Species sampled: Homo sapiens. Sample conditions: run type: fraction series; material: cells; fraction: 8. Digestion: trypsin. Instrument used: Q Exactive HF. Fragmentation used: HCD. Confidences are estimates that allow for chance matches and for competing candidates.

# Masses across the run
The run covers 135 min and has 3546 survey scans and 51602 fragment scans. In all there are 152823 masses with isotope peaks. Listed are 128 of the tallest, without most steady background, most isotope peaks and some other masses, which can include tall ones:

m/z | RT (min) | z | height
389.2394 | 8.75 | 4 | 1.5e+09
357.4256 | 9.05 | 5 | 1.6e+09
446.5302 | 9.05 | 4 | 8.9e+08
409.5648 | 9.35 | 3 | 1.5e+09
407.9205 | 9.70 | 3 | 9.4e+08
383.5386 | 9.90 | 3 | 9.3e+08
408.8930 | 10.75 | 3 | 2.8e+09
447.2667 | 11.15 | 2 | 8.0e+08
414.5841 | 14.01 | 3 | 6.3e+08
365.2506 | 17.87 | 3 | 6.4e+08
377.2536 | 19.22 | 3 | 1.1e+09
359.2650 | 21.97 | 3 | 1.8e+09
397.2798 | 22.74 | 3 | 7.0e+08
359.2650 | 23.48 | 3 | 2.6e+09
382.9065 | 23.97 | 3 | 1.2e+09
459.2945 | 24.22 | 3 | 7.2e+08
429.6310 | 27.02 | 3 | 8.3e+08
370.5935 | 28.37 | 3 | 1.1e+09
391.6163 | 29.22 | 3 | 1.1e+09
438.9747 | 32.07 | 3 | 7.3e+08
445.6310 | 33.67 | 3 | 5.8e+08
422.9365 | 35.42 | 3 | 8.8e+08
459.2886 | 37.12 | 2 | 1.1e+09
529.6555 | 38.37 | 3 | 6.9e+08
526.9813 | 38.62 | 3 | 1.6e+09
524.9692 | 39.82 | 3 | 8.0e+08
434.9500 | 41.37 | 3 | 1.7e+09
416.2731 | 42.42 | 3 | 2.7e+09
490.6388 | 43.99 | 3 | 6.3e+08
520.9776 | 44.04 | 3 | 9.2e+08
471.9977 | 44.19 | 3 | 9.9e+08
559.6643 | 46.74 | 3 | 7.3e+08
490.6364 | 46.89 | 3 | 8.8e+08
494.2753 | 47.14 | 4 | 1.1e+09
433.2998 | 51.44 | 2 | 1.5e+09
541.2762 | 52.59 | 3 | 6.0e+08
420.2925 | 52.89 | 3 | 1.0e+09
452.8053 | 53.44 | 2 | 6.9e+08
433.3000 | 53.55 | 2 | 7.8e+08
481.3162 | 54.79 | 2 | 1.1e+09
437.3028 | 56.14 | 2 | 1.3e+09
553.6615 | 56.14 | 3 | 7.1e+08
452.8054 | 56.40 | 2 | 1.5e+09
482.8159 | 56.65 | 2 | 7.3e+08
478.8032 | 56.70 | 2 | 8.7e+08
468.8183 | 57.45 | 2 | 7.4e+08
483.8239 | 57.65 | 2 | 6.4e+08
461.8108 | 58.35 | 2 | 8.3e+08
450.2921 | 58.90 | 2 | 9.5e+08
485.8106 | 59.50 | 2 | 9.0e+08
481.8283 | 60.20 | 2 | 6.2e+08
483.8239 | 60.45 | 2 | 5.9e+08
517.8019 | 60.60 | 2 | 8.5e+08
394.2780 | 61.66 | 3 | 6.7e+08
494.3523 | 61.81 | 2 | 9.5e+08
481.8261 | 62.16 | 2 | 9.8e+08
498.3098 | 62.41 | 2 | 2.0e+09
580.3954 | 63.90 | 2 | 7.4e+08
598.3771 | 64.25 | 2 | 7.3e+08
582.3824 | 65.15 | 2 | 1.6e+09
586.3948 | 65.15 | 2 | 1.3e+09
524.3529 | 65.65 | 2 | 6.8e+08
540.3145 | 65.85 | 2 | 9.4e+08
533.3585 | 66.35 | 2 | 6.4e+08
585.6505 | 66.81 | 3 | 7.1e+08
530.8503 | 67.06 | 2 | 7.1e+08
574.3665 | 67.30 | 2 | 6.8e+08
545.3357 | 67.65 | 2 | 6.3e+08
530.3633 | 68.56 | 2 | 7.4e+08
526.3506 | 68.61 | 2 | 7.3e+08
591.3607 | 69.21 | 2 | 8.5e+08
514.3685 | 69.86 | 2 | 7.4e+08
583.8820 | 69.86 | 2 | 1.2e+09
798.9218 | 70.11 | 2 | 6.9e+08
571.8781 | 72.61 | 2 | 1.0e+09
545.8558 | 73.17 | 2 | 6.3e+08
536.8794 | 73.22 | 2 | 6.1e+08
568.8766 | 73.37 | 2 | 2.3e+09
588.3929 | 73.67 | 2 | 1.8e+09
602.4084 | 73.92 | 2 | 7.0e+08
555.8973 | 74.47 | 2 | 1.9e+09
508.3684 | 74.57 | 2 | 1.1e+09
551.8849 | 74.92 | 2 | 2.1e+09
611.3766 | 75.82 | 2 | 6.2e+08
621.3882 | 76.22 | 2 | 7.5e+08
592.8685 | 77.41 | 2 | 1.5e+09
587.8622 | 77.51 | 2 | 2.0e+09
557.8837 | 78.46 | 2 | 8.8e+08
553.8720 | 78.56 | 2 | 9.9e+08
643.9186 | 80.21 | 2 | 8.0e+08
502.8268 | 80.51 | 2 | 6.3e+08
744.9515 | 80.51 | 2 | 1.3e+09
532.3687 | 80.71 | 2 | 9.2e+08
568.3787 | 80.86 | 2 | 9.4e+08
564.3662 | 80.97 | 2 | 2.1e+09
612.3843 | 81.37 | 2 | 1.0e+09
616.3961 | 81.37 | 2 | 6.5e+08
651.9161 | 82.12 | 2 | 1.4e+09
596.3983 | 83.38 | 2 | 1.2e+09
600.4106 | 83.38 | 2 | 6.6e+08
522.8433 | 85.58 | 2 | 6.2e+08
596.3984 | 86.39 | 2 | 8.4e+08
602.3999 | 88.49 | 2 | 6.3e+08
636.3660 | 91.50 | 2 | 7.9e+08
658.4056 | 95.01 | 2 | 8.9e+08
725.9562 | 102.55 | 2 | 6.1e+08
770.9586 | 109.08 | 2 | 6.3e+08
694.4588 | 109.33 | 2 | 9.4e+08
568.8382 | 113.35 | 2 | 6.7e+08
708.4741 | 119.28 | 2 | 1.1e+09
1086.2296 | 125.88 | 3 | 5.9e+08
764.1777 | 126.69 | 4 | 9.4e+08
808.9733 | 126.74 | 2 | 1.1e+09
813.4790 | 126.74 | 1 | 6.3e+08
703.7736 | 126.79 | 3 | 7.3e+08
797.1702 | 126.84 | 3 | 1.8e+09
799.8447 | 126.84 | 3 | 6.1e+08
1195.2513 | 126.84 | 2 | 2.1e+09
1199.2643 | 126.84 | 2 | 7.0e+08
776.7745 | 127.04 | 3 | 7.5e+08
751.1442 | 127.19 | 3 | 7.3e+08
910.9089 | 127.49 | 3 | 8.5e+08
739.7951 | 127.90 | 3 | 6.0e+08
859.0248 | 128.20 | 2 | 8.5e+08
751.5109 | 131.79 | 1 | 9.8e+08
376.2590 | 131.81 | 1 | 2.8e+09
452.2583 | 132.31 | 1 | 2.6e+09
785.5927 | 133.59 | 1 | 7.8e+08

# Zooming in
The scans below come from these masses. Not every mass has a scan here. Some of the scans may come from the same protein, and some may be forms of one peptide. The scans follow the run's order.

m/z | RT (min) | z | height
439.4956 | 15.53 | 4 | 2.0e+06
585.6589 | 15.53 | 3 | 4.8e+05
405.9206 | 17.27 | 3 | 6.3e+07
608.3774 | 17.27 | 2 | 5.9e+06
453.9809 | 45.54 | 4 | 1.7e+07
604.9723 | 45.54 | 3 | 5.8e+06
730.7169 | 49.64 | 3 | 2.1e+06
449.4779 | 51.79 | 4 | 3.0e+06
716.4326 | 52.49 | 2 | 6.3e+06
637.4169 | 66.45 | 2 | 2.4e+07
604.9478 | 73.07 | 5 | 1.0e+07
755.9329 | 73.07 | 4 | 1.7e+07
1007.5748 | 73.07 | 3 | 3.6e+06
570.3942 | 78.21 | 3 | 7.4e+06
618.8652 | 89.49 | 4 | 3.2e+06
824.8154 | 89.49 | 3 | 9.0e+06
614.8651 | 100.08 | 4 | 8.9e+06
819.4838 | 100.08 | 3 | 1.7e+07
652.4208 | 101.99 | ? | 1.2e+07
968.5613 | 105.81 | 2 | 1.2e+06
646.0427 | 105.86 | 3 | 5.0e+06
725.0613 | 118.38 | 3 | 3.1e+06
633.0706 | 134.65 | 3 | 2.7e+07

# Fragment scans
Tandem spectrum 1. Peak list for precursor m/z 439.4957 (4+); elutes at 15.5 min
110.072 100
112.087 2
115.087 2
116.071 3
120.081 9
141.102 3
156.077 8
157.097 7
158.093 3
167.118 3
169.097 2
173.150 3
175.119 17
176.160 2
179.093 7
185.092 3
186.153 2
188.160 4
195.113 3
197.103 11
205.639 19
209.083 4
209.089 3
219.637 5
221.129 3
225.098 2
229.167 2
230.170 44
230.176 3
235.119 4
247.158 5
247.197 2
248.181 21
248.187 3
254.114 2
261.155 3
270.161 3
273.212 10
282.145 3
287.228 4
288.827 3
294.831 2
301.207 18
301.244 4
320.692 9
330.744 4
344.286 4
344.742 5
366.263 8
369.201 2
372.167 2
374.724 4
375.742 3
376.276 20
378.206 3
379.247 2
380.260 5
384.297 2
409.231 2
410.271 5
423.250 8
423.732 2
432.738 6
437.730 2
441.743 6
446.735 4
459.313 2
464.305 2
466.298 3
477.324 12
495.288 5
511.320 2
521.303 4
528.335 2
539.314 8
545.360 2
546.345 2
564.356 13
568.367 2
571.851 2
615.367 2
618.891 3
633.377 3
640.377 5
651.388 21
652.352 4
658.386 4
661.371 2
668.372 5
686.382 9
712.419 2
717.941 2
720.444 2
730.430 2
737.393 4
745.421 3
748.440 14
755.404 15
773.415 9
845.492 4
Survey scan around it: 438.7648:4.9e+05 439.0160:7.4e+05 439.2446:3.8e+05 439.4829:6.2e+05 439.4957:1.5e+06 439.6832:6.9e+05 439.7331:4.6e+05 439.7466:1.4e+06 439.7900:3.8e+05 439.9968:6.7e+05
Best hit: [TMT6plex]-AHTFSHPPSSTK[TMT6plex]
Certainty: very high
Protein: TBC1 domain family member 4 (TBC1D4, O60343)
Identified fragments: y1 +K[TMT6plex] at 376.276 | y2 +T at 477.324 | y3 +S at 564.356 | y4 +S at 651.388 | y5 +P at 748.440 | y5^2+ at 374.724 | y6 +P at 845.492 | y6^2+ at 423.250 | b1 +[TMT6plex]-A at 301.207 | b2^2+ +H at 219.637 | b3 +T at 539.314 | b3^2+ at 270.161 | b4 +F at 686.382 | b5 +S at 773.415 | y2-H2O at 459.313 | y3-H2O at 546.345 | y4-H2O at 633.377 | y5-H2O at 730.430 | b3-H2O at 521.303 | b3-H2O^2+ at 261.155 | b4-H2O at 668.372 | b5-H2O at 755.404 | b5-H2O^2+ at 378.206 | b6-H2O^2+ at 446.735 | a1 at 273.212 | a2 at 410.271 | a3 at 511.320 | a4 at 658.386 | a5 at 745.421 | int. PS-CO at 157.097 | int. PP-CO at 167.118 | int. PS at 185.092 | int. PP at 195.113 | int. SH-CO at 197.103 | int. SH at 225.098 | int. HP at 235.119 | int. PPS at 282.145 | int. FSH at 372.167 | imm. H at 110.072 | imm. F at 120.081 | cleaved tag at 230.170

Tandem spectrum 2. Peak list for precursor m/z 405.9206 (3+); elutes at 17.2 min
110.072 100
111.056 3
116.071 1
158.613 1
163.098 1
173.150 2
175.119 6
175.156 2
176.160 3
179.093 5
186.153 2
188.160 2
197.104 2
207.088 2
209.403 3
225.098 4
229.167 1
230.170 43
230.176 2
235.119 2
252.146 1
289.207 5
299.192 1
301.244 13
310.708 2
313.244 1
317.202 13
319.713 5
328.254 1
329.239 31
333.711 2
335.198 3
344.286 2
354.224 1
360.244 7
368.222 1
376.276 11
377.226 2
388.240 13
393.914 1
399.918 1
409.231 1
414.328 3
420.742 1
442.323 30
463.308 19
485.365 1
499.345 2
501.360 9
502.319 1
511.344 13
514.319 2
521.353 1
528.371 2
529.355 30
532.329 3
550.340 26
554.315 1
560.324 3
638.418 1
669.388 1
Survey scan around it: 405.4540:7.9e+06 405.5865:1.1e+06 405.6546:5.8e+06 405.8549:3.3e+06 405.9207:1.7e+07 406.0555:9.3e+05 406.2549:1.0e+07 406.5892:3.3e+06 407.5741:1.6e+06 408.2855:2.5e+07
Best hit: [TMT6plex]-VLSHSSK[TMT6plex]
Certainty: very high
Protein: 2-hydroxyacyl-CoA lyase 2 (ILVBL, A1L0T0)
Identified fragments: y1 +K[TMT6plex] at 376.276 | y2 +S at 463.308 | y3 +S at 550.340 | b1 +[TMT6plex]-V at 329.239 | b2 +L at 442.323 | b3 +S at 529.355 | b4^2+ +H at 333.711 | b5^2+ +S at 377.226 | b6^2+ +S at 420.742 | y3-H2O at 532.329 | y4-H2O at 669.388 | y4-H2O^2+ at 335.198 | b3-H2O at 511.344 | b5-H2O^2+ at 368.222 | a1 at 301.244 | a2 at 414.328 | a3 at 501.360 | p-H2O^3+ at 399.918 | int. SH-CO at 197.104 | int. SH-H2O at 207.088 | int. SH at 225.098 | imm. H at 110.072 | cleaved tag at 230.170

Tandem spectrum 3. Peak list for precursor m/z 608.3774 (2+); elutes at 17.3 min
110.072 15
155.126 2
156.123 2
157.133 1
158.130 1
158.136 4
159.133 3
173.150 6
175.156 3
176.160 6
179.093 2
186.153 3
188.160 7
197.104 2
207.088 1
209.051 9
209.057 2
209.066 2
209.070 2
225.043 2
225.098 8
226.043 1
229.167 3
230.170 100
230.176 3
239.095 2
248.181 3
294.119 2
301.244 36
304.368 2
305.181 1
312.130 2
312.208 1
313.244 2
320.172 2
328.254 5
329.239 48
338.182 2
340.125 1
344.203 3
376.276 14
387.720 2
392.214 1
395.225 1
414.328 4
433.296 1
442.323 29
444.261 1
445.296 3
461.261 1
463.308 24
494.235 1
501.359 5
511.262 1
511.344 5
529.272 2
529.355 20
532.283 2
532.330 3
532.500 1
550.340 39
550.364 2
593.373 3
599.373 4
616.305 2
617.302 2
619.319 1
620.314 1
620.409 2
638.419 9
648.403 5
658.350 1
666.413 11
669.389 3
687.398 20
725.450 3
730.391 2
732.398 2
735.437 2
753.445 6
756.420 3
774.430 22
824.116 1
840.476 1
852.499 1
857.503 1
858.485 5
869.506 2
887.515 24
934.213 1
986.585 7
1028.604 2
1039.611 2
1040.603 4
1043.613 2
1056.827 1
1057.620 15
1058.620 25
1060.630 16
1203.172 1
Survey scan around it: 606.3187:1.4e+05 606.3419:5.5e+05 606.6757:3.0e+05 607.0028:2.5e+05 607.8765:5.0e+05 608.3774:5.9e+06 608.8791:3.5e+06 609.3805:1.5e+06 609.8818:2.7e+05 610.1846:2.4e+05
Same neutral mass as scan 2, in a different charge state and at about the same time. Shared peaks include that scan's b1, b2, b3, y1, y2 and y3.
Best hit: [TMT6plex]-VLSHSSK[TMT6plex]
Certainty: very high
Protein: 2-hydroxyacyl-CoA lyase 2 (ILVBL, A1L0T0)
Identified fragments: y1 +K[TMT6plex] at 376.276 | y2 +S at 463.308 | y3 +S at 550.340 | y4 +H at 687.398 | y4^2+ at 344.203 | y5 +S at 774.430 | y5^2+ at 387.720 | y6 +L at 887.515 | y6^2+ at 444.261 | b1 +[TMT6plex]-V at 329.239 | b2 +L at 442.323 | b3 +S at 529.355 | b4 +H at 666.413 | b5 +S at 753.445 | b6 +S at 840.476 | y2-H2O at 445.296 | y3-H2O at 532.330 | y4-H2O at 669.389 | y5-H2O at 756.420 | y6-H2O at 869.506 | b3-H2O at 511.344 | b4-H2O at 648.403 | b5-H2O at 735.437 | a1 at 301.244 | a2 at 414.328 | a3 at 501.359 | a4 at 638.419 | a5 at 725.450 | p-H2O^2+ at 599.373 | int. SH-CO at 197.104 | int. SH-H2O at 207.088 | int. SH at 225.098 | int. SHS-H2O at 294.119 | int. SHS at 312.130 | int. LSH-H2O at 320.172 | int. LSH at 338.182 | imm. H at 110.072 | cleaved tag at 230.170

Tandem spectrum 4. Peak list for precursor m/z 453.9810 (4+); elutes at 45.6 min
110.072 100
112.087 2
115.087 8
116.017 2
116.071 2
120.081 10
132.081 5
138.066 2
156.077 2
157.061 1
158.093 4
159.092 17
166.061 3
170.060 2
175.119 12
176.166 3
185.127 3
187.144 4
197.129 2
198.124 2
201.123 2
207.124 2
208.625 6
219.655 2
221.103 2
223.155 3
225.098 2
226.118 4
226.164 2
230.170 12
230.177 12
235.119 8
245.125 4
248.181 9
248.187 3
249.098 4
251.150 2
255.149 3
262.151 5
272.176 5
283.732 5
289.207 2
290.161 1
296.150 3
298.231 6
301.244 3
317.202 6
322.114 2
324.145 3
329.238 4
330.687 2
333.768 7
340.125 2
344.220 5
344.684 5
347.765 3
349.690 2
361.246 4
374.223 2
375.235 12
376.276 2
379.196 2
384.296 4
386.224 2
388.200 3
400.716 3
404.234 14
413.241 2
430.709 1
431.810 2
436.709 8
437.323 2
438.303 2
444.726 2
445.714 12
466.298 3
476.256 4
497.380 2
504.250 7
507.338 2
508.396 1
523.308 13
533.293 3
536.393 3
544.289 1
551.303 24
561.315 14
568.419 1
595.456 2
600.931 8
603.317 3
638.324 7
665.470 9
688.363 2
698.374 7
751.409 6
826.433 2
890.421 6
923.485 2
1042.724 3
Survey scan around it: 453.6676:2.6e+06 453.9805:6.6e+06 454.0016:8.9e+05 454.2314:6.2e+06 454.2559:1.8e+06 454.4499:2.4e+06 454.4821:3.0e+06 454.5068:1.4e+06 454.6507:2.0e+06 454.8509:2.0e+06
Best hit: [TMT6plex]-SSFHSDPQHWLSR
Certainty: very high
Protein: Specifically androgen-regulated gene protein (SARG, Q9BW04)
Identified fragments: y1 +R at 175.119 | y2 +S at 262.151 | y3 +L at 375.235 | y4 +W at 561.315 | y5 +H at 698.374 | y5^2+ at 349.690 | y6 +Q at 826.433 | y7 +P at 923.485 | b1 +[TMT6plex]-S at 317.202 | b2 +S at 404.234 | b3 +F at 551.303 | b4 +H at 688.363 | b4^2+ at 344.684 | b5^2+ +S at 388.200 | b6 +D at 890.421 | b6^2+ at 445.714 | y1-NH3 at 158.093 | y2-NH3 at 245.125 | y4-NH3 at 544.289 | b2-H2O at 386.224 | b3-H2O at 533.293 | b5-H2O^2+ at 379.196 | b6-H2O^2+ at 436.709 | a1 at 289.207 | a3 at 523.308 | int. PQ-CO at 198.124 | int. LS at 201.123 | int. HS at 225.098 | int. PQ at 226.118 | int. HW-CO at 296.150 | int. HSD-H2O at 322.114 | int. HW at 324.145 | int. HSD at 340.125 | imm. H at 110.072 | imm. R-NH3 at 112.087 | imm. F at 120.081 | imm. W at 159.092 | cleaved tag at 230.170

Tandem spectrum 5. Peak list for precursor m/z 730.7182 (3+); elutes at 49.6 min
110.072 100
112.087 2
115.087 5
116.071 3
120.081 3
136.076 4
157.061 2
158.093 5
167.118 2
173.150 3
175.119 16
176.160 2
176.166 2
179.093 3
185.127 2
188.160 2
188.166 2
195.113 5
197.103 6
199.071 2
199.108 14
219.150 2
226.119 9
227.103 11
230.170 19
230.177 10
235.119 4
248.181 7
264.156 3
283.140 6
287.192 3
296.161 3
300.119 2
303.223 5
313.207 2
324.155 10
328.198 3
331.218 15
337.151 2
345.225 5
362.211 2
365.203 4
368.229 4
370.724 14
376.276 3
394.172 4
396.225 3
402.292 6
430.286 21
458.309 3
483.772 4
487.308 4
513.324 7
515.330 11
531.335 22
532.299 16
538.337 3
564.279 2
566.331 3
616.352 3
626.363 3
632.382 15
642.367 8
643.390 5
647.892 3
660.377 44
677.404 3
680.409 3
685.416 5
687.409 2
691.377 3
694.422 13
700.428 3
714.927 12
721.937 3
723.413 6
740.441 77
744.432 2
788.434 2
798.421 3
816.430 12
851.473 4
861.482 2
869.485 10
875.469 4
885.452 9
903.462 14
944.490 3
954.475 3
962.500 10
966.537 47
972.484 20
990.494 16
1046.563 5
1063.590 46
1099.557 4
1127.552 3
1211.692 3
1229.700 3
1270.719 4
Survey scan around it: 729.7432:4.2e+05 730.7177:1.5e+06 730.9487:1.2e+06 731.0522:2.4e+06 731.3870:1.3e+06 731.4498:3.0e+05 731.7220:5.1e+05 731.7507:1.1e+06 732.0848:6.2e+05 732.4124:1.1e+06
Best hit: [TMT6plex]-TVTES[Dehydrated]SSSHPPEPQGLGLR
Certainty: moderate
Alternative assignments: [TMT6plex]-TVTESS[Dehydrated]SSHPPEPQGLGLR, very low
Protein: Specifically androgen-regulated gene protein (SARG, Q9BW04)
Identified fragments, taking the likeliest candidate: y1 +R at 175.119 | y3 +GL at 345.225 | y4 +L at 458.309 | y5 +G at 515.330 | y6 +Q at 643.390 | y7 +P at 740.441 | y7^2+ at 370.724 | y8 +E at 869.485 | y9 +P at 966.537 | y9^2+ at 483.772 | y10 +P at 1063.590 | y10^2+ at 532.299 | b1 +[TMT6plex]-T at 331.218 | b2 +V at 430.286 | b3 +T at 531.335 | b4 +E at 660.377 | b6 +S[Dehydrated]S at 816.430 | b7 +S at 903.462 | b8 +S at 990.494 | b9 +H at 1127.552 | b9^2+ at 564.279 | y1-NH3 at 158.093 | y3-NH3 at 328.198 | y6-NH3 at 626.363 | y7-NH3 at 723.413 | y7-NH3^2+ at 362.211 | y8-H2O at 851.473 | y10-NH3 at 1046.563 | b3-H2O at 513.324 | b4-H2O at 642.367 | b6-H2O at 798.421 | b7-H2O at 885.452 | b8-H2O at 972.484 | a1 at 303.223 | a2 at 402.292 | a4 at 632.382 | a6 at 788.434 | a7 at 875.469 | a8 at 962.500 | a9 at 1099.557 | int. S[Dehydrated]S at 157.061 | int. PP-CO at 167.118 | int. PP at 195.113 | int. ES[Dehydrated] at 199.071 | int. PE-CO at 199.108 | int. PQ at 226.119 | int. PE at 227.103 | int. HP at 235.119 | int. PQG at 283.140 | int. TES[Dehydrated] at 300.119 | int. PPE at 324.155 | int. PQGL at 396.225 | int. PQGLGL at 566.331 | imm. H at 110.072 | imm. R-NH3 at 112.087 | cleaved tag at 230.170

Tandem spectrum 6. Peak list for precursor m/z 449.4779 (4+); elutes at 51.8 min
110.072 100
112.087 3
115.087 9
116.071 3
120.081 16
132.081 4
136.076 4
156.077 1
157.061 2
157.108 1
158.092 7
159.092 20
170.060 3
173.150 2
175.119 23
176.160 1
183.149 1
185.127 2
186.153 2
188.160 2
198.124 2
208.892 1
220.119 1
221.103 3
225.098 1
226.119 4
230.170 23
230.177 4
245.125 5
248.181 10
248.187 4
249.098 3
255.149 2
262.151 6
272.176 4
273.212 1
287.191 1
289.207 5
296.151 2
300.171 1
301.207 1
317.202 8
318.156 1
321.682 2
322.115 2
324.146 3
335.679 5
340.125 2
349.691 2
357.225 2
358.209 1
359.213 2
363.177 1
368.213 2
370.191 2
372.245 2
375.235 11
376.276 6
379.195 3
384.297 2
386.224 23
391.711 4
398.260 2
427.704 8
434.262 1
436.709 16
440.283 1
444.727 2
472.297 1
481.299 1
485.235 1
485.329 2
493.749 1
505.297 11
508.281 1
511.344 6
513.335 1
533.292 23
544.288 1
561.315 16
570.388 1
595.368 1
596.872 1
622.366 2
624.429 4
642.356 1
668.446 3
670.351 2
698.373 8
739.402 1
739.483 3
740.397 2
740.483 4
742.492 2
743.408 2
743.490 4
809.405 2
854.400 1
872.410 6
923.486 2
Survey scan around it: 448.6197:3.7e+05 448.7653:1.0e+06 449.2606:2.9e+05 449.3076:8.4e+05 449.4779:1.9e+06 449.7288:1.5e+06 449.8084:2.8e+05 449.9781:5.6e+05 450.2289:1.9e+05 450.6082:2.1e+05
Relative to scan 4, this peptide measures about 18.01 Da lighter. Shared peaks include that scan's b1, y1, y2, y3, y4, y5, y5^2+ and y7. Moved by the same mass, divided by the ion's charge: that scan's b2 to 386.224, b3 to 533.292, b4 to 670.351, b4^2+ to 335.679, b5^2+ to 379.195.
Best hit: [TMT6plex]-SS[Dehydrated]FHSDPQHWLSR
Certainty: high
Protein: Specifically androgen-regulated gene protein (SARG, Q9BW04)
Identified fragments: y1 +R at 175.119 | y2 +S at 262.151 | y3 +L at 375.235 | y4 +W at 561.315 | y5 +H at 698.373 | y5^2+ at 349.691 | y7 +PQ at 923.486 | b1 +[TMT6plex]-S at 317.202 | b2 +S[Dehydrated] at 386.224 | b3 +F at 533.292 | b4 +H at 670.351 | b4^2+ at 335.679 | b5^2+ +S at 379.195 | b6 +D at 872.410 | b6^2+ at 436.709 | b7^2+ +P at 485.235 | y1-H2O at 157.108 | y1-NH3 at 158.092 | y2-NH3 at 245.125 | y3-H2O at 357.225 | y3-NH3 at 358.209 | y4-NH3 at 544.288 | y6-NH3 at 809.405 | b2-H2O at 368.213 | b5-H2O^2+ at 370.191 | b6-H2O at 854.400 | b6-H2O^2+ at 427.704 | a1 at 289.207 | a3 at 505.297 | a4 at 642.356 | int. PQ-CO at 198.124 | int. HS at 225.098 | int. PQ at 226.119 | int. WL-CO at 272.176 | int. HW-CO at 296.151 | int. WL at 300.171 | int. HSD-H2O at 322.115 | int. HW at 324.146 | int. HSD at 340.125 | int. PQH at 363.177 | imm. H at 110.072 | imm. R-NH3 at 112.087 | imm. F at 120.081 | imm. W at 159.092 | cleaved tag at 230.170

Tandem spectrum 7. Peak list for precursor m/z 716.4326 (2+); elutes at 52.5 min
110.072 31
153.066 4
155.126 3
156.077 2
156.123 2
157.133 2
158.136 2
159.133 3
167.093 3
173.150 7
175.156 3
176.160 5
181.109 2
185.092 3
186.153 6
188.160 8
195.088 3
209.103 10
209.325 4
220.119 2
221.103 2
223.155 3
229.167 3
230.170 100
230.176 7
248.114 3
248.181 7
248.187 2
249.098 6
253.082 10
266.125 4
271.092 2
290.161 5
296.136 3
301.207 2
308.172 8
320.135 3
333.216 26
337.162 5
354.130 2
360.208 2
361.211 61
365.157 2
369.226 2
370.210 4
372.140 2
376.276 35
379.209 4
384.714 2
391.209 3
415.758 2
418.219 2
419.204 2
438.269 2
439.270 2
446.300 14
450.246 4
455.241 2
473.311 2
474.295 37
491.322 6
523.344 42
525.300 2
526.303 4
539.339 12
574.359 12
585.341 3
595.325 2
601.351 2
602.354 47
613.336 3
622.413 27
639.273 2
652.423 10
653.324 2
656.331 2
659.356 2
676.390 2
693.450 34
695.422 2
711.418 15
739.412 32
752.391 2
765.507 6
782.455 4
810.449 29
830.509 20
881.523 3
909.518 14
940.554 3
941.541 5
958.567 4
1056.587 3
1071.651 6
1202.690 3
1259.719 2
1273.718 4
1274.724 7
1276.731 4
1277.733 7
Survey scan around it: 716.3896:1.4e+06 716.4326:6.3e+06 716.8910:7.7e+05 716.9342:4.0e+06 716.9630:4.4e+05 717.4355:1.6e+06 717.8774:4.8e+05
Best hit: [TMT6plex]-MIQHAVFK[TMT6plex]
Certainty: very high
Protein: Signal recognition particle subunit SRP54 (SRP54, P61011)
Identified fragments: y1 +K[TMT6plex] at 376.276 | y2 +F at 523.344 | y3 +V at 622.413 | y4 +A at 693.450 | y5 +H at 830.509 | y5^2+ at 415.758 | y6 +Q at 958.567 | y7 +I at 1071.651 | b1 +[TMT6plex]-M at 361.211 | b2 +I at 474.295 | b3 +Q at 602.354 | b4 +H at 739.412 | b4^2+ at 370.210 | b5 +A at 810.449 | b6 +V at 909.518 | b7 +F at 1056.587 | y6-NH3 at 941.541 | a1 at 333.216 | a2 at 446.300 | a3 at 574.359 | a4 at 711.418 | a5 at 782.455 | a6 at 881.523 | int. HA-CO at 181.109 | int. HA at 209.103 | int. QH at 266.125 | int. HAV at 308.172 | int. QHA at 337.162 | int. IQH at 379.209 | int. IQHA at 450.246 | int. HAVF at 455.241 | imm. H at 110.072 | cleaved tag at 230.170

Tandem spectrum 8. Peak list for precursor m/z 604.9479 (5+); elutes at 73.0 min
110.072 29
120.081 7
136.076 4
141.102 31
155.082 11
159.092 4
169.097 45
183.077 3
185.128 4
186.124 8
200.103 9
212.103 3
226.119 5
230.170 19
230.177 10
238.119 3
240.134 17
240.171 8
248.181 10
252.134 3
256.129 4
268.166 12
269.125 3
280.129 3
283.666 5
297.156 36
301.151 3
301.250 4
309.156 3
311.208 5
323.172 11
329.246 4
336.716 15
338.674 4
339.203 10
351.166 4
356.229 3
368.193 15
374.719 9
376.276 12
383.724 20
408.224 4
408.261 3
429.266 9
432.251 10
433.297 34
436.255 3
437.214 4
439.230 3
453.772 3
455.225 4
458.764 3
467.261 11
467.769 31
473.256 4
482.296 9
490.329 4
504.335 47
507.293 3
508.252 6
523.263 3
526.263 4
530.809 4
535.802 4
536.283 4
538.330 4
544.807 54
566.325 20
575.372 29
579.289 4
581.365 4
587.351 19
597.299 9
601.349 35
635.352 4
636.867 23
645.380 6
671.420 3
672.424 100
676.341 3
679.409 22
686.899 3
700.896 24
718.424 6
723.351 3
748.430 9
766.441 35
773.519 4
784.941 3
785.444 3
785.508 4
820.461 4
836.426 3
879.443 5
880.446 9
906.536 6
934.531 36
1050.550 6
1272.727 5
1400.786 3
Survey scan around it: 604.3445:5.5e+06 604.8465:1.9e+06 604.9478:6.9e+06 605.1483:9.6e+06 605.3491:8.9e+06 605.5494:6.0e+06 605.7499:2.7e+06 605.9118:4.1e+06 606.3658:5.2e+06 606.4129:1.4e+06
Best hit: [TMT6plex]-AQHLSPAPGLAQPAAPAQASAAIPAAGK[TMT6plex]
Certainty: very high
Protein: Specifically androgen-regulated gene protein (SARG, Q9BW04)
Identified fragments: y1 +K[TMT6plex] at 376.276 | y2 +G at 433.297 | y3 +A at 504.335 | y4 +A at 575.372 | y5 +P at 672.424 | y5^2+ at 336.716 | y6 +I at 785.508 | b2 +[TMT6plex]-AQ at 429.266 | b3 +H at 566.325 | b3^2+ at 283.666 | b4 +L at 679.409 | b5 +S at 766.441 | b5^2+ at 383.724 | b6^2+ +P at 432.251 | b7 +A at 934.531 | b7^2+ at 467.769 | b9^2+ +PG at 544.807 | b10^2+ +L at 601.349 | b11 +A at 1272.727 | b11^2+ at 636.867 | b12 +Q at 1400.786 | b12^2+ at 700.896 | b14^2+ +PA at 784.941 | b15^2+ +A at 820.461 | b5-H2O at 748.430 | b5-H2O^2+ at 374.719 | b7-H2O^2+ at 458.764 | b8-H2O^2+ at 507.293 | b9-H2O^2+ at 535.802 | a3 at 538.330 | a7 at 906.536 | int. PA-CO at 141.102 | int. PG at 155.082 | int. PA at 169.097 | int. LA at 185.128 | int. AQ at 200.103 | int. QP at 226.119 | int. SPA-H2O at 238.119 | int. PAA at 240.134 | int. SPA at 256.129 | int. PGL at 268.166 | int. AQP at 297.156 | int. ASAA at 301.151 | int. PAPG at 323.172 | int. APGL at 339.203 | int. AQPA at 368.193 | int. PAAPA at 408.224 | int. PAPGL at 436.255 | int. PAQAS at 455.225 | int. PGLAQ at 467.261 | int. PAQASA at 526.263 | int. PAAPAQ at 536.283 | imm. H at 110.072 | cleaved tag at 230.170 | b14^2+ iso1 at 785.444

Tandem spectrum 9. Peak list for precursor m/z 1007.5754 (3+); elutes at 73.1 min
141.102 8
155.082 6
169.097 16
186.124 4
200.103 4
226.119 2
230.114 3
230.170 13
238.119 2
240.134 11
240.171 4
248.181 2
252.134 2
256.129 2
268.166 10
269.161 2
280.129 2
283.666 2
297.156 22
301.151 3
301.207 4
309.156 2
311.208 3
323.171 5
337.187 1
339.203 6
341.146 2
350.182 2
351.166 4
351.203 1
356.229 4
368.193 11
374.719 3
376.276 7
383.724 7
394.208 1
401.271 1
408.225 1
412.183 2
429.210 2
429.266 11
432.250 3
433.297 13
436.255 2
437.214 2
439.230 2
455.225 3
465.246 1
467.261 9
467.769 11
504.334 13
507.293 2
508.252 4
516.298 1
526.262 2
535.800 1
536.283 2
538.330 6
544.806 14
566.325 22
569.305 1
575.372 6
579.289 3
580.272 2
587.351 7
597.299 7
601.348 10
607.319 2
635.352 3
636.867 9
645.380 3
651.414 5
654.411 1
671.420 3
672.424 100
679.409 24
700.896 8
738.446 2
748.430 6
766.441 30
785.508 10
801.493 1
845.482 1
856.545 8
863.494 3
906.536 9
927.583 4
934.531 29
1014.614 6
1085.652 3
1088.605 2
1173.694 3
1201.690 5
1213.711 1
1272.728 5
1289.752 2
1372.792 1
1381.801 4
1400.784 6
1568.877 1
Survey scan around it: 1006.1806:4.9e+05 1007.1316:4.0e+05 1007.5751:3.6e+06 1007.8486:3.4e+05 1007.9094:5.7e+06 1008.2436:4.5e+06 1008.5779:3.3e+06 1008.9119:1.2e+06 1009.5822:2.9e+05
Same neutral mass as scan 8, in a different charge state and at about the same time. Shared peaks include scan 8's b12, b12^2+, y1, y2, y3, y4, y5 and y6.
Best hit: [TMT6plex]-AQHLSPAPGLAQPAAPAQASAAIPAAGK[TMT6plex]
Certainty: very high
Protein: Specifically androgen-regulated gene protein (SARG, Q9BW04)
Identified fragments: y1 +K[TMT6plex] at 376.276 | y2 +G at 433.297 | y3 +A at 504.334 | y4 +A at 575.372 | y5 +P at 672.424 | y6 +I at 785.508 | y7 +A at 856.545 | y8 +A at 927.583 | y9 +S at 1014.614 | y10 +A at 1085.652 | y11 +Q at 1213.711 | y13 +PA at 1381.801 | b1 +[TMT6plex]-A at 301.207 | b2 +Q at 429.266 | b3 +H at 566.325 | b3^2+ at 283.666 | b4 +L at 679.409 | b5 +S at 766.441 | b5^2+ at 383.724 | b6 +P at 863.494 | b6^2+ at 432.250 | b7 +A at 934.531 | b7^2+ at 467.769 | b8^2+ +P at 516.298 | b9 +G at 1088.605 | b9^2+ at 544.806 | b10 +L at 1201.690 | b10^2+ at 601.348 | b11 +A at 1272.728 | b11^2+ at 636.867 | b12 +Q at 1400.784 | b12^2+ at 700.896 | b14 +PA at 1568.877 | b5-H2O at 748.430 | b5-H2O^2+ at 374.719 | b6-H2O at 845.482 | b8-H2O^2+ at 507.293 | b9-H2O^2+ at 535.800 | a2 at 401.271 | a3 at 538.330 | a4 at 651.414 | a5 at 738.446 | a7 at 906.536 | a10 at 1173.694 | a12 at 1372.792 | int. PA-CO at 141.102 | int. PG at 155.082 | int. PA at 169.097 | int. AQ at 200.103 | int. QP at 226.119 | int. ASA at 230.114 | int. SPA-H2O at 238.119 | int. PAA at 240.134 | int. SPA at 256.129 | int. PGL at 268.166 | int. AQP at 297.156 | int. ASAA at 301.151 | int. PAPG at 323.171 | int. PAAP at 337.187 | int. APGL at 339.203 | int. AQPA at 368.193 | int. PAAPA at 408.225 | int. PAPGL at 436.255 | int. PAQAS at 455.225 | int. PGLAQ at 467.261 | int. PAQASA at 526.262 | int. PAAPAQ at 536.283 | cleaved tag at 230.170

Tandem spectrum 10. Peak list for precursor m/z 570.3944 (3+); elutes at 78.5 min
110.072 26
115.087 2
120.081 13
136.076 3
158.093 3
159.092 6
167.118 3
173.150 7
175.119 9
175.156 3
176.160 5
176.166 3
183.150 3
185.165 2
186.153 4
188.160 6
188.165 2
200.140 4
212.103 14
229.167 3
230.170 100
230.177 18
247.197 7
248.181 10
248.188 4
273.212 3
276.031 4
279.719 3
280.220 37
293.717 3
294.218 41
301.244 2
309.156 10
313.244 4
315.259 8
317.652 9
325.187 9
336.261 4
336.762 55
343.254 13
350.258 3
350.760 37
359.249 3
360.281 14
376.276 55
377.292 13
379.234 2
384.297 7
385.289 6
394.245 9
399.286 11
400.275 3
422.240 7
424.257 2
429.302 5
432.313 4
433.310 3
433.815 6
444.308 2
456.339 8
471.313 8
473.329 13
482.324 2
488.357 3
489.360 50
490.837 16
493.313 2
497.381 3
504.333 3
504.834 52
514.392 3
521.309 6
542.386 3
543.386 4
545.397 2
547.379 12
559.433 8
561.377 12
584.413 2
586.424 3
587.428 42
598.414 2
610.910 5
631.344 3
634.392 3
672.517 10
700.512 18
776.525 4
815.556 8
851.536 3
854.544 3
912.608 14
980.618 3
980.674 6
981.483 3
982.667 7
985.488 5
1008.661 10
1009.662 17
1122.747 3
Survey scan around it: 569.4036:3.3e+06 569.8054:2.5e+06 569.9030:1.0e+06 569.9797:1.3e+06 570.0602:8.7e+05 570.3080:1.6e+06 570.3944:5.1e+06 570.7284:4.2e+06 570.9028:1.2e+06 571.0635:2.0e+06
Best hit: [TMT6plex]-K[TMT6plex]LPPNIVLK[TMT6plex]
Certainty: very high
Protein: Specifically androgen-regulated gene protein (SARG, Q9BW04)
Identified fragments: y1 +K[TMT6plex] at 376.276 | y2 +L at 489.360 | y5 +NIV at 815.556 | y6 +P at 912.608 | y7 +P at 1009.662 | y8 +L at 1122.747 | b1 +[TMT6plex]-K[TMT6plex] at 587.428 | b1^2+ at 294.218 | b2 +L at 700.512 | b2^2+ at 350.760 | b3^2+ +P at 399.286 | b5 +PN at 1008.661 | b5^2+ at 504.834 | b6^2+ +I at 561.377 | b7^2+ +V at 610.910 | y1-NH3 at 359.249 | a1 at 559.433 | a2 at 672.517 | int. PPN at 309.156 | int. PNI at 325.187 | int. LPPN at 422.240 | int. PNIV at 424.257 | int. PPNIV at 521.309 | int. PPNIVL at 634.392 | cleaved tag at 230.170

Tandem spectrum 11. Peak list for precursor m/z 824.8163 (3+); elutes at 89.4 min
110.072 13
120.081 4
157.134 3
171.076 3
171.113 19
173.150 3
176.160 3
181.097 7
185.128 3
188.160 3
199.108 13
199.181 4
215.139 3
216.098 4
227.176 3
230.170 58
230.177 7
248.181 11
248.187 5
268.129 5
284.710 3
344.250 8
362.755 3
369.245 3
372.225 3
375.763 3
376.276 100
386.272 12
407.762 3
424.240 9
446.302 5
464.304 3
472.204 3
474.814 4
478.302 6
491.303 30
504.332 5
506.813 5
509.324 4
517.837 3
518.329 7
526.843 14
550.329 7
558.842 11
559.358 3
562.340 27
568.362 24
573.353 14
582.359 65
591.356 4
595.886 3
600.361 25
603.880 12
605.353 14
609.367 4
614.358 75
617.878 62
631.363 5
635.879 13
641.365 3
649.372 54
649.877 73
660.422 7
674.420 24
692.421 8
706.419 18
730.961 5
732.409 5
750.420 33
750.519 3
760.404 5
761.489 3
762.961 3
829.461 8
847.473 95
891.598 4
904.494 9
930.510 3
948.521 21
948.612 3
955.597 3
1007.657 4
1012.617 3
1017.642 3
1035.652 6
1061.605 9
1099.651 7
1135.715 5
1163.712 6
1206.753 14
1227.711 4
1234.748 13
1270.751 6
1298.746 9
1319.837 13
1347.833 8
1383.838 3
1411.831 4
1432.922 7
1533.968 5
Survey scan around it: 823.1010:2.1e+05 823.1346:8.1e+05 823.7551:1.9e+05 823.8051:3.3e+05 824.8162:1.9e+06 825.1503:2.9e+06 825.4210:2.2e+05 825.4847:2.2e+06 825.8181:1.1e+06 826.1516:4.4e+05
Best hit: [TMT6plex]-RPLM[Oxidation]VLGSQALLTPTSADK[TMT6plex]
Certainty: very high
Protein: 2-hydroxyacyl-CoA lyase 2 (ILVBL, A1L0T0)
Identified fragments: y1 +K[TMT6plex] at 376.276 | y2 +D at 491.303 | y3 +A at 562.340 | y4 +S at 649.372 | y5 +T at 750.420 | y6 +P at 847.473 | y6^2+ at 424.240 | y7 +T at 948.521 | y8 +L at 1061.605 | b1 +[TMT6plex]-R at 386.272 | b4^2+ +PLM[Oxidation] at 372.225 | b6 +VL at 955.597 | b6^2+ at 478.302 | b7 +G at 1012.617 | b7^2+ at 506.813 | b8 +S at 1099.651 | b8^2+ at 550.329 | b9 +Q at 1227.711 | b9^2+ at 614.358 | b10 +A at 1298.746 | b10^2+ at 649.877 | b11 +L at 1411.831 | b11^2+ at 706.419 | b12^2+ +L at 762.961 | y4-H2O at 631.363 | y5-H2O at 732.409 | y6-H2O at 829.461 | y7-H2O at 930.510 | b6-CH4SO at 891.598 | b8-CH4SO at 1035.652 | b9-CH4SO at 1163.712 | b9-H2O^2+ at 605.353 | b10-CH4SO at 1234.748 | b10-NH3^2+ at 641.365 | b11-CH4SO at 1347.833 | a10 at 1270.751 | a11 at 1383.838 | int. AL-CO at 157.134 | int. LG at 171.113 | int. TP-H2O at 181.097 | int. AL at 185.128 | int. TP at 199.108 | int. LL-CO at 199.181 | int. LT at 215.139 | int. SQ at 216.098 | int. LL at 227.176 | int. PTSAD at 472.204 | cleaved tag at 230.170

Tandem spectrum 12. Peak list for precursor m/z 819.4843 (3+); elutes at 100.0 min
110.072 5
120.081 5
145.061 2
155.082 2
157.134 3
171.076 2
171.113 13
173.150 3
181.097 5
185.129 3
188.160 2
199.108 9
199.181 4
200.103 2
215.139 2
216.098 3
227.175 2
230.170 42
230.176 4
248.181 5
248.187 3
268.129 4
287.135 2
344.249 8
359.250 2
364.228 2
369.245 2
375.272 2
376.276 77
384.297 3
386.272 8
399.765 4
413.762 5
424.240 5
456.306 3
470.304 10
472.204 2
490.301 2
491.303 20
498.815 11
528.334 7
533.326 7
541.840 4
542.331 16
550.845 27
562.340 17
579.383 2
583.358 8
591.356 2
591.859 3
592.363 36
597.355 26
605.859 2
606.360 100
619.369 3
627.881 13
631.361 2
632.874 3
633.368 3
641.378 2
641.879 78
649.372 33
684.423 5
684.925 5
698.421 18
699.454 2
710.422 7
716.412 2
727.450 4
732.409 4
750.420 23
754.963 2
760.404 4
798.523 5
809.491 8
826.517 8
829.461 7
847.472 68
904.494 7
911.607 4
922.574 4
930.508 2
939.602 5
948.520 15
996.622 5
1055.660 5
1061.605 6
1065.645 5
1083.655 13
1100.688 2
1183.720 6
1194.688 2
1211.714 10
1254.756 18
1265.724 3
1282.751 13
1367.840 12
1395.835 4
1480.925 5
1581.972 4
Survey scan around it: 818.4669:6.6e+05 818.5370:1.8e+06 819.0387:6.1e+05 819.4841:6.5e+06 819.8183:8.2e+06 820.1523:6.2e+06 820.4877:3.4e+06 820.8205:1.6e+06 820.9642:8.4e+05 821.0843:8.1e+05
Compared with scan 11, this peptide measures about 16.00 Da lighter. Recurring here: that scan's y2, y3, y4, y5, y6, y6^2+, y7 and y8. Shifted by that mass, divided by the ion's charge: that scan's b4^2+ to 364.228, b6 to 939.602, b6^2+ to 470.304, b7 to 996.622, b7^2+ to 498.815.
Best hit: [TMT6plex]-RPLMVLGSQALLTPTSADK[TMT6plex]
Certainty: very high
Protein: 2-hydroxyacyl-CoA lyase 2 (ILVBL, A1L0T0)
Identified fragments: y1 +K[TMT6plex] at 376.276 | y2 +D at 491.303 | y3 +A at 562.340 | y4 +S at 649.372 | y5 +T at 750.420 | y6 +P at 847.472 | y6^2+ at 424.240 | y7 +T at 948.520 | y8 +L at 1061.605 | b1 +[TMT6plex]-R at 386.272 | b4 +PLM at 727.450 | b4^2+ at 364.228 | b5 +V at 826.517 | b5^2+ at 413.762 | b6 +L at 939.602 | b6^2+ at 470.304 | b7 +G at 996.622 | b7^2+ at 498.815 | b8 +S at 1083.655 | b8^2+ at 542.331 | b9 +Q at 1211.714 | b9^2+ at 606.360 | b10 +A at 1282.751 | b10^2+ at 641.879 | b11 +L at 1395.835 | b11^2+ at 698.421 | b12^2+ +L at 754.963 | y1-NH3 at 359.250 | y4-H2O at 631.361 | y5-H2O at 732.409 | y6-H2O at 829.461 | y7-H2O at 930.508 | b3-NH3 at 579.383 | b4-NH3 at 710.422 | b5-NH3 at 809.491 | b6-NH3 at 922.574 | b7-NH3^2+ at 490.301 | b8-H2O at 1065.645 | b8-H2O^2+ at 533.326 | b9-NH3 at 1194.688 | b9-H2O^2+ at 597.355 | b10-NH3 at 1265.724 | b10-H2O^2+ at 632.874 | b10-NH3^2+ at 633.368 | a4 at 699.454 | a5 at 798.523 | a6 at 911.607 | a8 at 1055.660 | a9 at 1183.720 | a10 at 1254.756 | a11 at 1367.840 | int. GS at 145.061 | int. AL-CO at 157.134 | int. LG at 171.113 | int. TP-H2O at 181.097 | int. AL at 185.129 | int. TP at 199.108 | int. LL-CO at 199.181 | int. QA at 200.103 | int. LT at 215.139 | int. SQ at 216.098 | int. LL at 227.175 | int. SQA at 287.135 | int. PTSAD at 472.204 | cleaved tag at 230.170

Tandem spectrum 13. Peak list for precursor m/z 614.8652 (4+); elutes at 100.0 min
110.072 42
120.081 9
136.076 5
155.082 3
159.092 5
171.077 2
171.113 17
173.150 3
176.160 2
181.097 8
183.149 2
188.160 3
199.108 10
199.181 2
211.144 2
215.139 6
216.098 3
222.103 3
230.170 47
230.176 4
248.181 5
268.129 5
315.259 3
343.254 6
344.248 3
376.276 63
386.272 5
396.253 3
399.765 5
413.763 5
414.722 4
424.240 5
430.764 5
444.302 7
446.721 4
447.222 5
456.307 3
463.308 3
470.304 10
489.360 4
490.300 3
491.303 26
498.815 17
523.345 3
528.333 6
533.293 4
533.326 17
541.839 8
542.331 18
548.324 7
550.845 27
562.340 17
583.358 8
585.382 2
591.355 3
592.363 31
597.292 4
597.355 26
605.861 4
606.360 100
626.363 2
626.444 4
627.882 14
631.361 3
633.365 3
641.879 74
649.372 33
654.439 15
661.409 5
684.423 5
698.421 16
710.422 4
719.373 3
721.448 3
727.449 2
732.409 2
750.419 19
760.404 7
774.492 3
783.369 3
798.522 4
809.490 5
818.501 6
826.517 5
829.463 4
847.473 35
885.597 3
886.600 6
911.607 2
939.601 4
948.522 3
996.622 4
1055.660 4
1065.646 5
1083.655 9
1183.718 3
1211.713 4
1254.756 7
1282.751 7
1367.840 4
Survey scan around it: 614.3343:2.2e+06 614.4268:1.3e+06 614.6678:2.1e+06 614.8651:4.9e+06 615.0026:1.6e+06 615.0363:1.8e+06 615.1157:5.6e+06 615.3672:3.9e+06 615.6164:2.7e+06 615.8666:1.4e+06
Same neutral mass as scan 12, in a different charge state and at about the same time. Recurring here: scan 12's y1, y2, y3, y4, y5, y6, y6^2+ and y7.
Best hit: [TMT6plex]-RPLMVLGSQALLTPTSADK[TMT6plex]
Certainty: very high
Protein: 2-hydroxyacyl-CoA lyase 2 (ILVBL, A1L0T0)
Identified fragments: y1 +K[TMT6plex] at 376.276 | y2 +D at 491.303 | y3 +A at 562.340 | y4 +S at 649.372 | y5 +T at 750.419 | y6 +P at 847.473 | y6^2+ at 424.240 | y7 +T at 948.522 | b1 +[TMT6plex]-R at 386.272 | b4 +PLM at 727.449 | b5 +V at 826.517 | b5^2+ at 413.763 | b6 +L at 939.601 | b6^2+ at 470.304 | b7 +G at 996.622 | b7^2+ at 498.815 | b8 +S at 1083.655 | b8^2+ at 542.331 | b9 +Q at 1211.713 | b9^2+ at 606.360 | b10 +A at 1282.751 | b10^2+ at 641.879 | b11^2+ +L at 698.421 | y4-H2O at 631.361 | y5-H2O at 732.409 | y6-H2O at 829.463 | b4-NH3 at 710.422 | b5-NH3 at 809.490 | b7-NH3^2+ at 490.300 | b8-H2O at 1065.646 | b8-H2O^2+ at 533.326 | b9-H2O^2+ at 597.355 | b10-NH3^2+ at 633.365 | a5 at 798.522 | a6 at 911.607 | a8 at 1055.660 | a9 at 1183.718 | a10 at 1254.756 | int. LG at 171.113 | int. TP-H2O at 181.097 | int. PL-CO at 183.149 | int. TP at 199.108 | int. PL at 211.144 | int. LT at 215.139 | int. SQ at 216.098 | cleaved tag at 230.170

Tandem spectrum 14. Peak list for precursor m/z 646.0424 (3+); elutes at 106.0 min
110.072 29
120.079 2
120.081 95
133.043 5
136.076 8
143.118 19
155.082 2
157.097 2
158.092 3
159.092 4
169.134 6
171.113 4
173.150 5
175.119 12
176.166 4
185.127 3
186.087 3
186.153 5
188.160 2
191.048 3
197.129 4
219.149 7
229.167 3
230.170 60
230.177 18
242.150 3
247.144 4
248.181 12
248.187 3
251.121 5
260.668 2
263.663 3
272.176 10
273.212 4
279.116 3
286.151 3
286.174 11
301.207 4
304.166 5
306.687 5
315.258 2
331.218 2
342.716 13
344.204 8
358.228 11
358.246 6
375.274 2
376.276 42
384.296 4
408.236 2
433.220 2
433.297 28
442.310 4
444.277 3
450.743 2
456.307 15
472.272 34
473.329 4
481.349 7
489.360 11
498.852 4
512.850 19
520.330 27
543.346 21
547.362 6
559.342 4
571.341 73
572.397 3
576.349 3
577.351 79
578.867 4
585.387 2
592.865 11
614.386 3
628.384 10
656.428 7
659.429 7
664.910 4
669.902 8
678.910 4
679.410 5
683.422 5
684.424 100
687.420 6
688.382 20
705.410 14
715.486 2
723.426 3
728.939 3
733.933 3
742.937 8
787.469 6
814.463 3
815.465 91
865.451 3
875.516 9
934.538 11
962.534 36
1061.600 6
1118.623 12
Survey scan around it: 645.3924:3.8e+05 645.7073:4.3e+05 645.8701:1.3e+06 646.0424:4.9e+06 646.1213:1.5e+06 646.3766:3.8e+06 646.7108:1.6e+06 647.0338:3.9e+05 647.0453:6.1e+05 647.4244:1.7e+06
Best hit: [TMT6plex]-QNVIMFVGLQGSGK[TMT6plex]
Certainty: very high
Protein: Signal recognition particle subunit SRP54 (SRP54, P61011)
Identified fragments: y1 +K[TMT6plex] at 376.276 | y2 +G at 433.297 | y3 +S at 520.330 | y3^2+ at 260.668 | y4 +G at 577.351 | y5 +Q at 705.410 | y7 +GL at 875.516 | b1 +[TMT6plex]-Q at 358.228 | b2 +N at 472.272 | b3 +V at 571.341 | b4 +I at 684.424 | b5 +M at 815.465 | b6 +F at 962.534 | b7 +V at 1061.600 | b8 +G at 1118.623 | y4-H2O at 559.342 | y5-NH3 at 688.382 | y5-H2O^2+ at 344.204 | a2 at 444.277 | a3 at 543.346 | a4 at 656.428 | a5 at 787.469 | a6 at 934.538 | int. GL-CO at 143.118 | int. VG at 157.097 | int. QG-CO at 158.092 | int. GL at 171.113 | int. QG at 186.087 | int. FV-CO at 219.149 | int. LQ at 242.150 | int. FV at 247.144 | int. MF-CO at 251.121 | int. MF at 279.116 | int. FVG at 304.166 | imm. F at 120.081 | cleaved tag at 230.170

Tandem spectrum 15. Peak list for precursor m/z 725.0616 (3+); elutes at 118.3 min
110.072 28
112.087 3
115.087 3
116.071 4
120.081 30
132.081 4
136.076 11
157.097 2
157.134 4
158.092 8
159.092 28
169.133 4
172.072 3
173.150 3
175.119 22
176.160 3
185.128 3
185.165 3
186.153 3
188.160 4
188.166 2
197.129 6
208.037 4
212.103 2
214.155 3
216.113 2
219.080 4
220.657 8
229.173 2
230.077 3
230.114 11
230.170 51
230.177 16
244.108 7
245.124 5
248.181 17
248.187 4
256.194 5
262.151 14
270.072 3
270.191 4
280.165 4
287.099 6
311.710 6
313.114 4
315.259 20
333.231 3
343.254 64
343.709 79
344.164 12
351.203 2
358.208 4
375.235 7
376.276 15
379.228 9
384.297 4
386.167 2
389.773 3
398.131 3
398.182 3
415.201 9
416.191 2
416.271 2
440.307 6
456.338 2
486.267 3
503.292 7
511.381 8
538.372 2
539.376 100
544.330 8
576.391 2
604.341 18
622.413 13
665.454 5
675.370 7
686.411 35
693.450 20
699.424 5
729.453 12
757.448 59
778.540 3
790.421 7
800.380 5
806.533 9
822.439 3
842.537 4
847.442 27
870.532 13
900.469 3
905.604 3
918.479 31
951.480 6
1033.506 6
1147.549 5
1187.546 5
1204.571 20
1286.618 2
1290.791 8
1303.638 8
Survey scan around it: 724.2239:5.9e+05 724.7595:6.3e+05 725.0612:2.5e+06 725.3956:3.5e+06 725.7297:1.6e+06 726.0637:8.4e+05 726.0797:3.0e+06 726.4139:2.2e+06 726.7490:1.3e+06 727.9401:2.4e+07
Best hit: [TMT6plex]-IPVM[Oxidation]ALVGNDAGWTQISR
Certainty: very high
Protein: 2-hydroxyacyl-CoA lyase 2 (ILVBL, A1L0T0)
Identified fragments: y1 +R at 175.119 | y2 +S at 262.151 | y3 +I at 375.235 | y4 +Q at 503.292 | y5 +T at 604.341 | y6 +W at 790.421 | y7 +G at 847.442 | y8 +A at 918.479 | y9 +D at 1033.506 | y10 +N at 1147.549 | y11 +G at 1204.571 | y12 +V at 1303.638 | b1 +[TMT6plex]-I at 343.254 | b2 +P at 440.307 | b3 +V at 539.376 | b4 +M[Oxidation] at 686.411 | b5 +A at 757.448 | b6 +L at 870.532 | y1-NH3 at 158.092 | y2-NH3 at 245.124 | y3-NH3 at 358.208 | y4-NH3 at 486.267 | y8-H2O at 900.469 | y11-NH3 at 1187.546 | y12-NH3 at 1286.618 | b4-CH4SO at 622.413 | b5-CH4SO at 693.450 | b6-CH4SO at 806.533 | b7-CH4SO at 905.604 | a1 at 315.259 | a3 at 511.381 | a5 at 729.453 | a6 at 842.537 | int. VG at 157.097 | int. AL-CO at 157.134 | int. PV-CO at 169.133 | int. GN at 172.072 | int. AL at 185.128 | int. PV at 197.129 | int. TQ-H2O at 212.103 | int. GW-CO at 216.113 | int. M[Oxidation]A at 219.080 | int. ND at 230.077 | int. TQ at 230.114 | int. GW at 244.108 | int. GND at 287.099 | int. PVM[Oxidation] at 344.164 | int. VGND at 386.167 | int. WTQ-H2O at 398.182 | int. PVM[Oxidation]A at 415.201 | int. WTQ at 416.191 | imm. R-NH3 at 112.087 | imm. W at 159.092 | cleaved tag at 230.170

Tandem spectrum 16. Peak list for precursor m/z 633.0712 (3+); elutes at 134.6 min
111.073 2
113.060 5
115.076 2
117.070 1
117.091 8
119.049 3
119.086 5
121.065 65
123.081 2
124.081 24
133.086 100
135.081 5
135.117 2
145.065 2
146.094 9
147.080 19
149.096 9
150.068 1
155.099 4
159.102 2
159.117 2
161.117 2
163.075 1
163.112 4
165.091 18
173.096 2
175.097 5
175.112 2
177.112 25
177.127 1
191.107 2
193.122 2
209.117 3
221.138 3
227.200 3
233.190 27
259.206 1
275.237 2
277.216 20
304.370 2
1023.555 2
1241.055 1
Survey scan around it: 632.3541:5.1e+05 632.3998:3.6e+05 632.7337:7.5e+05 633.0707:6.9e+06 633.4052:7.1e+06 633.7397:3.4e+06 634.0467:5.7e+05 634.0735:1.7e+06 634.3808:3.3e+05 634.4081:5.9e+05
Best hit: unidentified

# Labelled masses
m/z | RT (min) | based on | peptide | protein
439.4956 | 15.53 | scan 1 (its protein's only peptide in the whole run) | [TMT6plex]-AHTFSHPPSSTK[TMT6plex] | TBC1D4 (rests on one peptide)
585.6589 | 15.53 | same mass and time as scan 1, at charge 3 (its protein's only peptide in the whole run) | [TMT6plex]-AHTFSHPPSSTK[TMT6plex] | TBC1D4 (rests on one peptide)
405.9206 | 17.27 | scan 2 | [TMT6plex]-VLSHSSK[TMT6plex] | ILVBL
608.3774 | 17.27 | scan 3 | [TMT6plex]-VLSHSSK[TMT6plex] | ILVBL
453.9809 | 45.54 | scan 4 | [TMT6plex]-SSFHSDPQHWLSR | SARG
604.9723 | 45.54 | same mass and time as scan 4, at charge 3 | [TMT6plex]-SSFHSDPQHWLSR | SARG
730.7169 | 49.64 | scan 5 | [TMT6plex]-TVTES[Dehydrated]SSSHPPEPQGLGLR (site uncertain) | SARG
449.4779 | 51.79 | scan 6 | [TMT6plex]-SS[Dehydrated]FHSDPQHWLSR | SARG
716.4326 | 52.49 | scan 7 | [TMT6plex]-MIQHAVFK[TMT6plex] | SRP54
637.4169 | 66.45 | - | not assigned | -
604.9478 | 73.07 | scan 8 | [TMT6plex]-AQHLSPAPGLAQPAAPAQASAAIPAAGK[TMT6plex] | SARG
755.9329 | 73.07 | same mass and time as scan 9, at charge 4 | [TMT6plex]-AQHLSPAPGLAQPAAPAQASAAIPAAGK[TMT6plex] | SARG
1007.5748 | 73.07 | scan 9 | [TMT6plex]-AQHLSPAPGLAQPAAPAQASAAIPAAGK[TMT6plex] | SARG
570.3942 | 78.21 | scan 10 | [TMT6plex]-K[TMT6plex]LPPNIVLK[TMT6plex] | SARG
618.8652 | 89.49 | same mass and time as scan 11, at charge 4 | [TMT6plex]-RPLM[Oxidation]VLGSQALLTPTSADK[TMT6plex] | ILVBL
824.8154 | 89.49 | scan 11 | [TMT6plex]-RPLM[Oxidation]VLGSQALLTPTSADK[TMT6plex] | ILVBL
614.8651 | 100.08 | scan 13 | [TMT6plex]-RPLMVLGSQALLTPTSADK[TMT6plex] | ILVBL
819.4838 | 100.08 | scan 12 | [TMT6plex]-RPLMVLGSQALLTPTSADK[TMT6plex] | ILVBL
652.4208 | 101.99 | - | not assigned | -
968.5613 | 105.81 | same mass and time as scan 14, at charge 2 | [TMT6plex]-QNVIMFVGLQGSGK[TMT6plex] | SRP54
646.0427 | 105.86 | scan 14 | [TMT6plex]-QNVIMFVGLQGSGK[TMT6plex] | SRP54
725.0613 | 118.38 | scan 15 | [TMT6plex]-IPVM[Oxidation]ALVGNDAGWTQISR | ILVBL
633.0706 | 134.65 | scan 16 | not assigned | -

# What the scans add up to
- Scans 2, 3, 11, 12, 13 and 15: 3 peptides of 2-hydroxyacyl-CoA lyase 2 (ILVBL, A1L0T0). These scans cover residues 285-303, 363-369 and 539-556 of its 632 residues.
- Scans 4, 5, 6, 8, 9 and 10: 4 peptides of Specifically androgen-regulated gene protein (SARG, Q9BW04). These scans cover residues 110-128, 300-308, 312-324 and 381-408 of its 601 residues.
- Scans 7 and 14: 2 peptides of Signal recognition particle subunit SRP54 (SRP54, P61011). These scans cover residues 74-81 and 101-114 of its 504 residues.